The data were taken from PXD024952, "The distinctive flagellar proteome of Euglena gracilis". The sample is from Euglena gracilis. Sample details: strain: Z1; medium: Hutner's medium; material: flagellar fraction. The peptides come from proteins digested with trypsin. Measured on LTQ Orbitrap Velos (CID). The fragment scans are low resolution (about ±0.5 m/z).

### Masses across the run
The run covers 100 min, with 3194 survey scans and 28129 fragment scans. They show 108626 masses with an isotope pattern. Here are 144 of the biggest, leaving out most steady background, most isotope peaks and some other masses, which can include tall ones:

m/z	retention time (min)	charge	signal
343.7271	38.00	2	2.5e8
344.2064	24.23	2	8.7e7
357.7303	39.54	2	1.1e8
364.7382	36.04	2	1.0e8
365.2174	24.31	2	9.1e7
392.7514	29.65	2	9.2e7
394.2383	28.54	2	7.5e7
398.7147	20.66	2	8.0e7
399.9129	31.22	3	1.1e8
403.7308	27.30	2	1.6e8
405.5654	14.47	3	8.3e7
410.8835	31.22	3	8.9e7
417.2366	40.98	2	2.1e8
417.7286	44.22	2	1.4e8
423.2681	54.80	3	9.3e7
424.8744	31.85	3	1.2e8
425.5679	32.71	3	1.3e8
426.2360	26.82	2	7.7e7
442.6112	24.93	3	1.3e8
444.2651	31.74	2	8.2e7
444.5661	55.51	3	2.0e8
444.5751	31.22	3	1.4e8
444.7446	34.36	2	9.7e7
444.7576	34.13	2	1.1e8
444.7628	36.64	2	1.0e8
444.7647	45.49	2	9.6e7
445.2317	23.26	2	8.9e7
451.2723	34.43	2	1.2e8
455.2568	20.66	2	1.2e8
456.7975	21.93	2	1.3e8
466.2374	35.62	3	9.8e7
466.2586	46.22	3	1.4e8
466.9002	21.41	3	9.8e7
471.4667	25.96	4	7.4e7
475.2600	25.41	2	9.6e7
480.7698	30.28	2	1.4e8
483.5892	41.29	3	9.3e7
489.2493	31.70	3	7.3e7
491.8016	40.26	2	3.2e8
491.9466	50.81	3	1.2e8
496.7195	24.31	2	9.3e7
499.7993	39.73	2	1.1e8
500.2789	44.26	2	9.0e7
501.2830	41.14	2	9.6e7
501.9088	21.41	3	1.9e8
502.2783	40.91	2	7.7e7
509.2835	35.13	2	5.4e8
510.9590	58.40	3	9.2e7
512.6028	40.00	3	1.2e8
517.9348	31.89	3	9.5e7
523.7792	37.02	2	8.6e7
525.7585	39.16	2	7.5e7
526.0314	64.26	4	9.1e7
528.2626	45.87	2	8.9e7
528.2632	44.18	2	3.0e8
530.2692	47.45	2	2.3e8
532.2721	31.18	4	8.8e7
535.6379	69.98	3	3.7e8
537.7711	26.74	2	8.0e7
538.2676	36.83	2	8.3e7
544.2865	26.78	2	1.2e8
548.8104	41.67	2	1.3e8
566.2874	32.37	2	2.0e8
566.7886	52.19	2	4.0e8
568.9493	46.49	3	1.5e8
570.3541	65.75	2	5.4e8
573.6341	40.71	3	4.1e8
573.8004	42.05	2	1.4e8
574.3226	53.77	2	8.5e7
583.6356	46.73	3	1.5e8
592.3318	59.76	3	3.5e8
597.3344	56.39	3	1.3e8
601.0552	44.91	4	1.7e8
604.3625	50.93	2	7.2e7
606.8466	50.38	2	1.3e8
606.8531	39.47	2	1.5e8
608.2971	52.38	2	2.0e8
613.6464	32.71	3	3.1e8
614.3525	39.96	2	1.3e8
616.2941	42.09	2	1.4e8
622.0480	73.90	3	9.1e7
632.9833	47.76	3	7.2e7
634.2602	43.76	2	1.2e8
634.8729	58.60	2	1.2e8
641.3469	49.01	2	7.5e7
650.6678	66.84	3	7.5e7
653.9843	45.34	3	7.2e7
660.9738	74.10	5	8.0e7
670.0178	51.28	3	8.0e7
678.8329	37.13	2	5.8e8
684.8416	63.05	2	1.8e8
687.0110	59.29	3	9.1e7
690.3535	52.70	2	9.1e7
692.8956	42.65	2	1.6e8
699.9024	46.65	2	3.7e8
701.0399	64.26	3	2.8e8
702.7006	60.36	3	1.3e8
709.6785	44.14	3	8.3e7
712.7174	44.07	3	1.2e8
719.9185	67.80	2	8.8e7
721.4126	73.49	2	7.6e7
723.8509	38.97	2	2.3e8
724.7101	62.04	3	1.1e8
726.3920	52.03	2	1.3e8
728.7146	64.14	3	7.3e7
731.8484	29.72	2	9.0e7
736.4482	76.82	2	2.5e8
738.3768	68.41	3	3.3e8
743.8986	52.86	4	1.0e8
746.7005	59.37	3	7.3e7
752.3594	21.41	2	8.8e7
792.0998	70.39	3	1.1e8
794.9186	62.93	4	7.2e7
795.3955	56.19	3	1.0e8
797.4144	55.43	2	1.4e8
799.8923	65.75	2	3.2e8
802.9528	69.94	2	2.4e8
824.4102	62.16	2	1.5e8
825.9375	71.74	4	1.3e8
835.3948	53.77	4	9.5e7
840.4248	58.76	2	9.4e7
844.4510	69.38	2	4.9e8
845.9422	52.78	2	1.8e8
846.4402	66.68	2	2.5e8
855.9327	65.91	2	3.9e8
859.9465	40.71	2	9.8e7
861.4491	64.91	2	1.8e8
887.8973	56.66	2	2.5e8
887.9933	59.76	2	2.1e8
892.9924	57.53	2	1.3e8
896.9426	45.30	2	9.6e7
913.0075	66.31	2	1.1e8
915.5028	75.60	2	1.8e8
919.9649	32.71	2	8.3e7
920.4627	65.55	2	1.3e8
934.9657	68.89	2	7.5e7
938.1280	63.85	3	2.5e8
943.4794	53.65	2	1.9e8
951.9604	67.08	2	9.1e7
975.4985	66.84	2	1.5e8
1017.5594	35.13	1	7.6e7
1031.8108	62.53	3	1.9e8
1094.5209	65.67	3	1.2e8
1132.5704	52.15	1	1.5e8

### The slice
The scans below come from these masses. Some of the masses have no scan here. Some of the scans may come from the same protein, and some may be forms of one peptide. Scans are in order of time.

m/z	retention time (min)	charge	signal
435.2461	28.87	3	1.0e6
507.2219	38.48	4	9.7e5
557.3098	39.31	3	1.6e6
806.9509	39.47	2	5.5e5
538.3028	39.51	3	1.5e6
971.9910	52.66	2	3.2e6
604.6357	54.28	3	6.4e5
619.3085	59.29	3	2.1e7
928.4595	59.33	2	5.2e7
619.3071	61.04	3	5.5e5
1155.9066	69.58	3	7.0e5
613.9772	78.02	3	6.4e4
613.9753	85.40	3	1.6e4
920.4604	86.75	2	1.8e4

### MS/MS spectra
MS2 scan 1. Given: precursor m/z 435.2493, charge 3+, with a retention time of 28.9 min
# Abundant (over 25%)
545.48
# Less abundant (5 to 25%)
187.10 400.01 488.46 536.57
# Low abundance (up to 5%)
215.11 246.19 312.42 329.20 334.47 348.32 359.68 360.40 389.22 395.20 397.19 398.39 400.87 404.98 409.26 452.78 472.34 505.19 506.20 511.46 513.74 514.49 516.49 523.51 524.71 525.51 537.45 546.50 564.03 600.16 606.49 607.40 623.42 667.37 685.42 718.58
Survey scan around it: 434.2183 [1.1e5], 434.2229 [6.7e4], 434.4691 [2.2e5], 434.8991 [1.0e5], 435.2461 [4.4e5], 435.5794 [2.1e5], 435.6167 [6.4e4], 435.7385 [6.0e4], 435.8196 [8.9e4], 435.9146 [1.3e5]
Top hit: DVNASVATIK[+57.0215]TK (medium); else DVNASVATIKTK[+57.0215] (very low)
Localization is not certain.
Protein: Tubulin alpha chain (TUBA, P33625, Euglena gracilis), if the peptide is right
Interpreted peaks, taking the likeliest candidate: 409.26 y7^2, 452.78 y8^2 +S, 488.46 y9^2 +A, 545.48 y10^2 +N, 215.11 b2 +DV, 400.01 b4 +NA, 536.57 y10-18^2, 187.10 a2, 400.87 b4+i

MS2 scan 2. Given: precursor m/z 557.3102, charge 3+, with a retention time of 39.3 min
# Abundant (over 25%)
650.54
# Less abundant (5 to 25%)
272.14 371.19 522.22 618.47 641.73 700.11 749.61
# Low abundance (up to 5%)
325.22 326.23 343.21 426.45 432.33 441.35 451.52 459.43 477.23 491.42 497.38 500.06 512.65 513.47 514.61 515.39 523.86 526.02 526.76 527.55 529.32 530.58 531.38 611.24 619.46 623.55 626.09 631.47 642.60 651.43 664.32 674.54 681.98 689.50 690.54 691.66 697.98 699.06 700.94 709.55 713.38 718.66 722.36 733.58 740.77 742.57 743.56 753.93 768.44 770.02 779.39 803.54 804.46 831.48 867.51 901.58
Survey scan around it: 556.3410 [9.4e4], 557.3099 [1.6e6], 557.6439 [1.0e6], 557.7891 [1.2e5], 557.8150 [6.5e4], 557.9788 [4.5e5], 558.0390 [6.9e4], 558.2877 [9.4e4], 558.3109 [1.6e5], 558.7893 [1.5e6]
Top hit: GDVVPKD[+57.0215]VNASVATIK (low); else GDVVPK[+57.0215]DVNASVATIK (very low)
Localization is not certain.
Protein: Tubulin alpha chain (TUBA, P33625, Euglena gracilis), if the peptide is right
Interpreted peaks, taking the likeliest candidate: 432.33 y4, 531.38 y5 +V, 618.47 y6 +S, 689.50 y7 +A, 803.54 y8 +N, 650.54 y12^2, 700.11 y13^2 +V, 749.61 y14^2 +V, 272.14 b3 +GDV, 371.19 b4 +V, 768.44 b7 +PKD[+57.0215], 526.76 b10^2 +VNA, 641.73 y12-18^2 or y12-17^2, 619.46 y6+i, 690.54 y7+i, 804.46 y8+i

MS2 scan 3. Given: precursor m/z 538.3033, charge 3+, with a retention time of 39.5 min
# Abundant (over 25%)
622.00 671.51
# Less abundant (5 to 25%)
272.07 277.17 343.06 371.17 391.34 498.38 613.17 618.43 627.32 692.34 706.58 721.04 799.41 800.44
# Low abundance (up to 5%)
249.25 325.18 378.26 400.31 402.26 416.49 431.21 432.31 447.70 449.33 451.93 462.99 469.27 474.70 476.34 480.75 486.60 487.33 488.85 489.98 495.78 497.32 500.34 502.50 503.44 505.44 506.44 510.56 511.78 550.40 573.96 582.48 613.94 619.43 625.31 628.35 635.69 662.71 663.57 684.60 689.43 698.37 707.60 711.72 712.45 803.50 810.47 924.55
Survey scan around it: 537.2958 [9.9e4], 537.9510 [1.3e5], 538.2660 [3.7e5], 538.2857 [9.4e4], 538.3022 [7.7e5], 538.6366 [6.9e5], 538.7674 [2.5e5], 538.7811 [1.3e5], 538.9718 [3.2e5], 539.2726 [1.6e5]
Top hit: GDVVPKDVNASVATIK (high)
Protein: Tubulin alpha chain (TUBA, P33625, Euglena gracilis)
Interpreted peaks: 432.31 y4, 618.43 y6 +SV, 689.43 y7 +A, 622.00 y12^2, 671.51 y13^2 +V, 721.04 y14^2 +V, 272.07 b3 +GDV, 371.17 b4 +V, 810.47 b8, 462.99 b9^2 +N, 498.38 b10^2 +A, 627.32 b13^2 +SVA, 613.17 y12-18^2 or y12-17^2, 619.43 y6+i

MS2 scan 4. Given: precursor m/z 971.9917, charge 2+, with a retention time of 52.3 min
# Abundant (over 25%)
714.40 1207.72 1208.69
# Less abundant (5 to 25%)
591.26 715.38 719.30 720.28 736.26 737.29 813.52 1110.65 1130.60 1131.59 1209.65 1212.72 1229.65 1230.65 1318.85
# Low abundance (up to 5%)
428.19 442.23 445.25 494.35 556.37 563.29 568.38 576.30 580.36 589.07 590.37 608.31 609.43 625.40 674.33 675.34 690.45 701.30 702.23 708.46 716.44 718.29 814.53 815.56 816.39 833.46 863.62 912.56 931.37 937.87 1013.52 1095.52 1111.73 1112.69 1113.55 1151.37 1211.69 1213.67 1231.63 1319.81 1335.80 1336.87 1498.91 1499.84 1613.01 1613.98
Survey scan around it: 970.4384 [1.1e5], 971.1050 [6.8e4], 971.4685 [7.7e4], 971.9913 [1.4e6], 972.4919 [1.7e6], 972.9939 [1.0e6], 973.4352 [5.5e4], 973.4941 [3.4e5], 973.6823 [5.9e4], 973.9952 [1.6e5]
Top hit: C[+57.0215]GINYQPPTVVPGGD[+57.0215]LAK (medium)
Protein: Tubulin alpha chain (TUBA, P33625, Euglena gracilis), if the peptide is right
Interpreted peaks: 714.40 y7, 813.52 y8 +V, 1110.65 y11 +PTV, 1207.72 y12 +P, 1335.80 y13 +Q, 1498.91 y14 +Y, 445.25 b4, 608.31 b5 +Y, 736.26 b6 +Q, 1130.60 b10, 1229.65 b11 +V, 1318.85 y13-17, 428.19 b4-17, 591.26 b5-17, 718.29 b6-18, 719.30 b6-17, 816.39 b7-17, 1211.69 b11-18, 1212.72 b11-17, 708.46 a6, 715.38 y7+i, 720.28 b6-17+i, 737.29 b6+i, 814.53 y8+i, 1111.73 y11+i, 1131.59 b10+i, 1208.69 y12+i, 1213.67 b11-17+i, 1230.65 b11+i, 1319.81 y13-17+i, 1336.87 y13+i, 1499.84 y14+i

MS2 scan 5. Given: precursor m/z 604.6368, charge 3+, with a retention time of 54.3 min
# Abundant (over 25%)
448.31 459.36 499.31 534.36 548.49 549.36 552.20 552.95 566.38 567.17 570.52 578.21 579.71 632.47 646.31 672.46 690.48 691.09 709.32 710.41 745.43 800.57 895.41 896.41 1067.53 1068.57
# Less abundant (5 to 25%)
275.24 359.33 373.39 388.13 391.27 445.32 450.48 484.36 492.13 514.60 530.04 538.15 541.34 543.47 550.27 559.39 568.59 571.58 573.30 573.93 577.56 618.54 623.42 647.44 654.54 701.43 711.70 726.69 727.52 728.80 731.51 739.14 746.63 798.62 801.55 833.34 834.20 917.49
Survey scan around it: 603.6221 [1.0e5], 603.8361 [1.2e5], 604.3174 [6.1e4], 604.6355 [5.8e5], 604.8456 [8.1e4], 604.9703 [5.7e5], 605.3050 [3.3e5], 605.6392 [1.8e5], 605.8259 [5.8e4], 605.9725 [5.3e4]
Top hit: RTIQFVD[+57.0215]WC[+57.0215]PTGFK (fairly high)
Protein: Tubulin alpha chain (TUBA, P33625, Euglena gracilis)
Interpreted peaks: 549.36 y5, 275.24 y5^2, 709.32 y6 +C[+57.0215], 895.41 y7 +W, 448.31 y7^2, 1067.53 y8 +D[+57.0215], 534.36 y8^2, 499.31 b4, 646.31 b5 +F, 745.43 b6 +V, 373.39 b6^2, 917.49 b7 +D[+57.0215], 459.36 b7^2, 552.20 b8^2 +W, 632.47 b9^2 +C[+57.0215], 731.51 b11^2 +PT, 833.34 b13^2 +GF, 450.48 b7-18^2, 543.47 b8-18^2, 623.42 b9-18^2, 550.27 y5+i, 647.44 b5+i, 710.41 y6+i, 746.63 b6+i, 896.41 y7+i, 1068.57 y8+i

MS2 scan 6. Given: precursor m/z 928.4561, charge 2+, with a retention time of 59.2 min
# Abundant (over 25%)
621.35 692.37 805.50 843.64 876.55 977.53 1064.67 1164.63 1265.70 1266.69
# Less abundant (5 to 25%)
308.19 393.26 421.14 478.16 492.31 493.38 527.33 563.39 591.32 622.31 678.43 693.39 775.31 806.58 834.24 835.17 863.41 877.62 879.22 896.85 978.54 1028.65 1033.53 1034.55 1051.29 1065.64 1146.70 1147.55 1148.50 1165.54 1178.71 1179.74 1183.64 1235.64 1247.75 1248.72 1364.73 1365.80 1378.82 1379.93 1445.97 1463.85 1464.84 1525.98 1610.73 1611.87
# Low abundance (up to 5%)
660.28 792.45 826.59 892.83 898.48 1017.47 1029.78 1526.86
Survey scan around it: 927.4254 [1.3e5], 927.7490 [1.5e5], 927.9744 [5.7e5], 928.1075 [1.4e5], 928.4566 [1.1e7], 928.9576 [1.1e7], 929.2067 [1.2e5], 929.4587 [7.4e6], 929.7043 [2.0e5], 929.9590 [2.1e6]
Top hit: AVC[+57.0215]M[+15.9949]ISNSTAIAEVFAR (high)
Protein: Tubulin alpha chain (TUBA, P33625, Euglena gracilis)
Interpreted peaks: 393.26 y3 +FAR, 492.31 y4 +V, 621.35 y5 +E, 692.37 y6 +A, 805.50 y7 +I, 876.55 y8 +A, 977.53 y9 +T, 1064.67 y10 +S, 1178.71 y11 +N, 1265.70 y12 +S, 1378.82 y13 +I, 1525.98 y14 +M[+15.9949], 843.64 y15^2 +C[+57.0215], 478.16 b4, 591.32 b5 +I, 678.43 b6 +S, 792.45 b7 +N, 1164.63 b11, 1235.64 b12 +A, 1364.73 b13 +E, 1463.85 b14 +V, 1610.73 b15 +F, 1247.75 y12-18, 1248.72 y12-17, 660.28 b6-18, 775.31 b7-17, 1033.53 b10-18, 1146.70 b11-18, 1147.55 b11-17, 563.39 a5, 493.38 y4+i, 622.31 y5+i, 693.39 y6+i, 806.58 y7+i, 877.62 y8+i, 978.54 y9+i, 1065.64 y10+i, 1148.50 b11-17+i, 1165.54 b11+i, 1179.74 y11+i, 1266.69 y12+i, 1365.80 b13+i, 1379.93 y13+i, 1464.84 b14+i, 1526.86 y14+i, 1611.87 b15+i

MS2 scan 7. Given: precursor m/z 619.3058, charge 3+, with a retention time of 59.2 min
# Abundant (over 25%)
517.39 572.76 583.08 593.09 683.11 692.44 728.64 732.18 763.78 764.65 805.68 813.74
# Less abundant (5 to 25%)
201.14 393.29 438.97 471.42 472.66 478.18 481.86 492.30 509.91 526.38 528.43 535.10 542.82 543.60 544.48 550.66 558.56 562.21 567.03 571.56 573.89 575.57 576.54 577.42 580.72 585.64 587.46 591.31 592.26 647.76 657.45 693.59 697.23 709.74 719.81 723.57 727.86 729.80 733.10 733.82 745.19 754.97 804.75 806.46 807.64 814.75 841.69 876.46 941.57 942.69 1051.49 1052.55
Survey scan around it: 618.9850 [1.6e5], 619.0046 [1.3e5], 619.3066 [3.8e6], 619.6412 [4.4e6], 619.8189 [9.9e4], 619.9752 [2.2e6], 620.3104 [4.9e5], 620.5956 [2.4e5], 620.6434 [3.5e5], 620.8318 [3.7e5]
Same neutral mass as scan 6, in a different charge state and at about the same time. Recurring here: that scan's b4, b5, y3, y4, y6 and y8.
Top hit: AVC[+57.0215]M[+15.9949]ISNSTAIAEVFAR (high)
Protein: Tubulin alpha chain (TUBA, P33625, Euglena gracilis)
Interpreted peaks: 393.29 y3 +FAR, 492.30 y4 +V, 692.44 y6 +AE, 876.46 y8 +AI, 438.97 y8^2, 763.78 y14^2, 478.18 b4, 591.31 b5 +I, 1051.49 b10, 526.38 b10^2, 583.08 b11^2 +I, 683.11 b13^2 +AE, 841.69 b16^2 +VFA, 481.86 b9-18^2, 517.39 b10-18^2, 723.57 b14-18^2, 805.68 y7 or b15^2, 693.59 y6+i, 1052.55 b10+i

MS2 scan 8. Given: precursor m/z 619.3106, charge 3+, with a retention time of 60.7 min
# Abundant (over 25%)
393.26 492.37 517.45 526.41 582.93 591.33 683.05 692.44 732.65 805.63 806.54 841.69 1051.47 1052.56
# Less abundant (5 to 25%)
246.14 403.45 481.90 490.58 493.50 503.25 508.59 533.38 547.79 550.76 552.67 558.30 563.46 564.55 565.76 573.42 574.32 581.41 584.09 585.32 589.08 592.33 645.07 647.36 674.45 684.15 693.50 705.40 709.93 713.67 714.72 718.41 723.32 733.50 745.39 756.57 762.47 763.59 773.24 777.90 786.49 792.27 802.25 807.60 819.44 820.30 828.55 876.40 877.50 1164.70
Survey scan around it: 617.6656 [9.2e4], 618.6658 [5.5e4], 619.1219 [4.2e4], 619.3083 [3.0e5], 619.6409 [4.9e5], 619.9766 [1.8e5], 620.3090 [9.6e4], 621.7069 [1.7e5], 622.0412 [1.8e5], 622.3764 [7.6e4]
Same neutral mass as scan 6, in a different charge state, but 2 min later. Shared peaks include that scan's b5, b11, y3, y4, y6 and y7.
Top hit: AVC[+57.0215]M[+15.9949]ISNSTAIAEVFAR (high)
Protein: Tubulin alpha chain (TUBA, P33625, Euglena gracilis)
Interpreted peaks: 246.14 y2 +AR, 393.26 y3 +F, 492.37 y4 +V, 692.44 y6 +AE, 805.63 y7 +I, 403.45 y7^2, 591.33 b5, 1051.47 b10, 526.41 b10^2, 1164.70 b11 +I, 582.93 b11^2, 683.05 b13^2 +AE, 732.65 b14^2 +V, 841.69 b16^2 +FA, 481.90 b9-18^2, 517.45 b10-18^2, 493.50 y4+i, 693.50 y6+i, 1052.56 b10+i

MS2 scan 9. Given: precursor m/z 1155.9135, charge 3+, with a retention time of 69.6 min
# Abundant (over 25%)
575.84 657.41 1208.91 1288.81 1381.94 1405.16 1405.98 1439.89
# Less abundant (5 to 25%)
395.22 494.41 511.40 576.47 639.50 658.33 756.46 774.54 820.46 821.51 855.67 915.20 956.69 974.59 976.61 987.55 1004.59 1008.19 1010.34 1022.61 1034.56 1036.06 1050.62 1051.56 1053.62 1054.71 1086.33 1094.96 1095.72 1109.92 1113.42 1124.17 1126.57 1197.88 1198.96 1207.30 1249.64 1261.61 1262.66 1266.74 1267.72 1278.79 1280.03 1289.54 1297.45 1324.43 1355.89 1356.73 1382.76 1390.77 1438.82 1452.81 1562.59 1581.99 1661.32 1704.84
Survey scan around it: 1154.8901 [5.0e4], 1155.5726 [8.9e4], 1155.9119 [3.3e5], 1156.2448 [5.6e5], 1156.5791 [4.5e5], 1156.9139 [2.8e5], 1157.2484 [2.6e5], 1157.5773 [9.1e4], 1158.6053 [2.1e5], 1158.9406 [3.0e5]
Top hit: TIQFVDWC[+57.0215]PTGFKC[+57.0215]GINYQPPTVVPGGDLAK (fairly high)
Protein: Tubulin alpha chain (TUBA, P33625, Euglena gracilis)
Interpreted peaks: 657.41 y7, 756.46 y8 +V, 855.67 y9 +V, 956.69 y10 +T, 1053.62 y11 +P, 575.84 y12^2 +P, 1278.79 y13 +Q, 1109.92 y21^2, 1208.91 y23^2 +PT, 1288.81 y24^2 +C[+57.0215], 1381.94 y25^2 +W, 1562.59 y28^2 +FVD, 1050.62 b8, 1452.81 b12, 1094.96 b18^2, 1207.30 b20^2 +QP, 1355.89 b23^2 +PTV, 1405.16 b24^2 +V, 1261.61 y13-17, 658.33 y7+i, 1054.71 y11+i, 1262.66 y13-17+i

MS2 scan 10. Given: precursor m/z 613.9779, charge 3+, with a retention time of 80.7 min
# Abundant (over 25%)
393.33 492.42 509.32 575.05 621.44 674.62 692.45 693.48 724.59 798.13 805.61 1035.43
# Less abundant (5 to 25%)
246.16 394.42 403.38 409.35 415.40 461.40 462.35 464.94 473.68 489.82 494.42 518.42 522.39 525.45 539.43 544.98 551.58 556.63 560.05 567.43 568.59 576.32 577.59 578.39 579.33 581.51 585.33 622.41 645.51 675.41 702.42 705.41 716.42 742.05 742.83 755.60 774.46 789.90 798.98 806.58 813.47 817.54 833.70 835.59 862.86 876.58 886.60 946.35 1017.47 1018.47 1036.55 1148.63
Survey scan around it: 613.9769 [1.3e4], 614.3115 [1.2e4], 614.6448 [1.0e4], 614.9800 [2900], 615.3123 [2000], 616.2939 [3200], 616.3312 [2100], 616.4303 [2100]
Compared with scan 7, this peptide measures about 15.98 Da lighter. Shared peaks include that scan's y3, y4, y6 and y8. Moved by the same mass, divided by the ion's charge: that scan's b10 to 1035.43, b10^2 to 518.42, b11^2 to 575.05, b13^2 to 674.62, b16^2 to 833.70.
Top hit: AVC[+57.0215]MISNSTAIAEVFAR (high)
Protein: Tubulin alpha chain (TUBA, P33625, Euglena gracilis)
Interpreted peaks: 246.16 y2 +AR, 393.33 y3 +F, 492.42 y4 +V, 621.44 y5 +E, 692.45 y6 +A, 805.61 y7 +I, 403.38 y7^2, 876.58 y8 +A, 755.60 y14^2, 835.59 y15^2 +C[+57.0215], 1035.43 b10, 518.42 b10^2, 1148.63 b11 +I, 575.05 b11^2, 674.62 b13^2 +AE, 724.59 b14^2 +V, 798.13 b15^2 +F, 833.70 b16^2 +A, 509.32 b10-18^2, 394.42 y3+i, 622.41 y5+i, 693.48 y6+i, 806.58 y7+i, 1036.55 b10+i

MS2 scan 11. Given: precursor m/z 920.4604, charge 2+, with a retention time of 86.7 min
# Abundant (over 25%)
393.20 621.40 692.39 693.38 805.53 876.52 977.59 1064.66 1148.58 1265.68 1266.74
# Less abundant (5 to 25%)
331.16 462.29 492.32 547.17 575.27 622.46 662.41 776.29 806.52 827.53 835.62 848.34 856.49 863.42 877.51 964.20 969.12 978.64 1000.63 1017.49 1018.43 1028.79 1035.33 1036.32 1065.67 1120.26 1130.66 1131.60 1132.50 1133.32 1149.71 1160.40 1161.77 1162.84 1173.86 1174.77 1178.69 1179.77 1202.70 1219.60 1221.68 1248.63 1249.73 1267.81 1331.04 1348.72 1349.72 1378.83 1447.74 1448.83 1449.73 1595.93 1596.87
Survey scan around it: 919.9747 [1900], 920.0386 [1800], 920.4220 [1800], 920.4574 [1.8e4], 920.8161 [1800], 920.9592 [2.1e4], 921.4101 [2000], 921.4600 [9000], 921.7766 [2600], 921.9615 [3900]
Same neutral mass as scan 10, in a different charge state, but 6 min later. The peaks in common include scan 10's b11, y3, y4, y5, y6, y7, y8 and y15^2.
Top hit: AVC[+57.0215]MISNSTAIAEVFAR (high)
Protein: Tubulin alpha chain (TUBA, P33625, Euglena gracilis)
Interpreted peaks: 393.20 y3 +FAR, 492.32 y4 +V, 621.40 y5 +E, 692.39 y6 +A, 805.53 y7 +I, 876.52 y8 +A, 977.59 y9 +T, 1064.66 y10 +S, 1178.69 y11 +N, 1265.68 y12 +S, 1378.83 y13 +I, 835.62 y15^2 +C[+57.0215]M, 331.16 b3 +AVC[+57.0215], 462.29 b4 +M, 575.27 b5 +I, 662.41 b6 +S, 776.29 b7 +N, 863.42 b8 +S, 1148.58 b11 +TAI, 1219.60 b12 +A, 1348.72 b13 +E, 1447.74 b14 +V, 1161.77 y11-17, 1248.63 y12-17, 1017.49 b10-18, 1018.43 b10-17, 1130.66 b11-18, 1131.60 b11-17, 622.46 y5+i, 693.38 y6+i, 806.52 y7+i, 877.51 y8+i, 978.64 y9+i, 1065.67 y10+i, 1132.50 b11-17+i, 1149.71 b11+i, 1179.77 y11+i, 1249.73 y12-17+i, 1266.74 y12+i, 1349.72 b13+i, 1448.83 b14+i

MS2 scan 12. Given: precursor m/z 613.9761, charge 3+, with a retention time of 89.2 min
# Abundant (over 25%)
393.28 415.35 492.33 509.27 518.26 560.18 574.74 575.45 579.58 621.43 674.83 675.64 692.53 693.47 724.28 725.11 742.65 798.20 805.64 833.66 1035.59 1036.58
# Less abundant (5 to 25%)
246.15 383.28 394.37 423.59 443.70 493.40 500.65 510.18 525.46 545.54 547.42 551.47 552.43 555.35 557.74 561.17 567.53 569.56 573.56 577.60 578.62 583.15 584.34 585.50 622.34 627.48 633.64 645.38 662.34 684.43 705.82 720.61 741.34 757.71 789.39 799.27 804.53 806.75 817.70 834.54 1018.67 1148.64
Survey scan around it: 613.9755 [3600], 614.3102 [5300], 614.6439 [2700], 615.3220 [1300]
Same neutral mass as scan 11, in a different charge state, but 2 min later. The peaks in common include that scan's b5, b6, b11, y3, y4, y5, y6 and y7.
Top hit: AVC[+57.0215]MISNSTAIAEVFAR (high)
Protein: Tubulin alpha chain (TUBA, P33625, Euglena gracilis)
Interpreted peaks: 246.15 y2 +AR, 393.28 y3 +F, 492.33 y4 +V, 621.43 y5 +E, 692.53 y6 +A, 805.64 y7 +I, 633.64 y12^2, 575.45 b5, 662.34 b6 +S, 1035.59 b10, 518.26 b10^2, 1148.64 b11 +I, 574.74 b11^2, 674.83 b13^2 +AE, 724.28 b14^2 +V, 798.20 b15^2 +F, 833.66 b16^2 +A, 509.27 b10-18^2, 547.42 a5, 394.37 y3+i, 493.40 y4+i, 622.34 y5+i, 693.47 y6+i, 806.75 y7+i, 1036.58 b10+i

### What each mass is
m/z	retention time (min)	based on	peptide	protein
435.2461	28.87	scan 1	DVNASVATIK[+57.0215]TK (uncertain)	TUBA, if the peptide is right
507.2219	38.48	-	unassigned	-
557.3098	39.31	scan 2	GDVVPKD[+57.0215]VNASVATIK (uncertain)	TUBA, if the peptide is right
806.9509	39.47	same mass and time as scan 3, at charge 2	GDVVPKDVNASVATIK	TUBA
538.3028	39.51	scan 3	GDVVPKDVNASVATIK	TUBA
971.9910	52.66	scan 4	C[+57.0215]GINYQPPTVVPGGD[+57.0215]LAK (uncertain)	TUBA, if the peptide is right
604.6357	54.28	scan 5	RTIQFVD[+57.0215]WC[+57.0215]PTGFK	TUBA
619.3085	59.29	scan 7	AVC[+57.0215]M[+15.9949]ISNSTAIAEVFAR	TUBA
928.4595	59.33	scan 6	AVC[+57.0215]M[+15.9949]ISNSTAIAEVFAR	TUBA
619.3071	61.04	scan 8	AVC[+57.0215]M[+15.9949]ISNSTAIAEVFAR	TUBA
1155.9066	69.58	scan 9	TIQFVDWC[+57.0215]PTGFKC[+57.0215]GINYQPPTVVPGGDLAK	TUBA
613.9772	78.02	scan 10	AVC[+57.0215]MISNSTAIAEVFAR	TUBA
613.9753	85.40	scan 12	AVC[+57.0215]MISNSTAIAEVFAR	TUBA
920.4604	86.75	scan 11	AVC[+57.0215]MISNSTAIAEVFAR	TUBA

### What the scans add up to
- Scans 3, 5, 6, 7, 8, 9, 10, 11 and 12: 4 peptides of Tubulin alpha chain (TUBA, P33625, Euglena gracilis). These scans cover residues 321-336, 339-370 and 374-390 of its 451 residues. Scans 1, 2 and 4 may belong here too.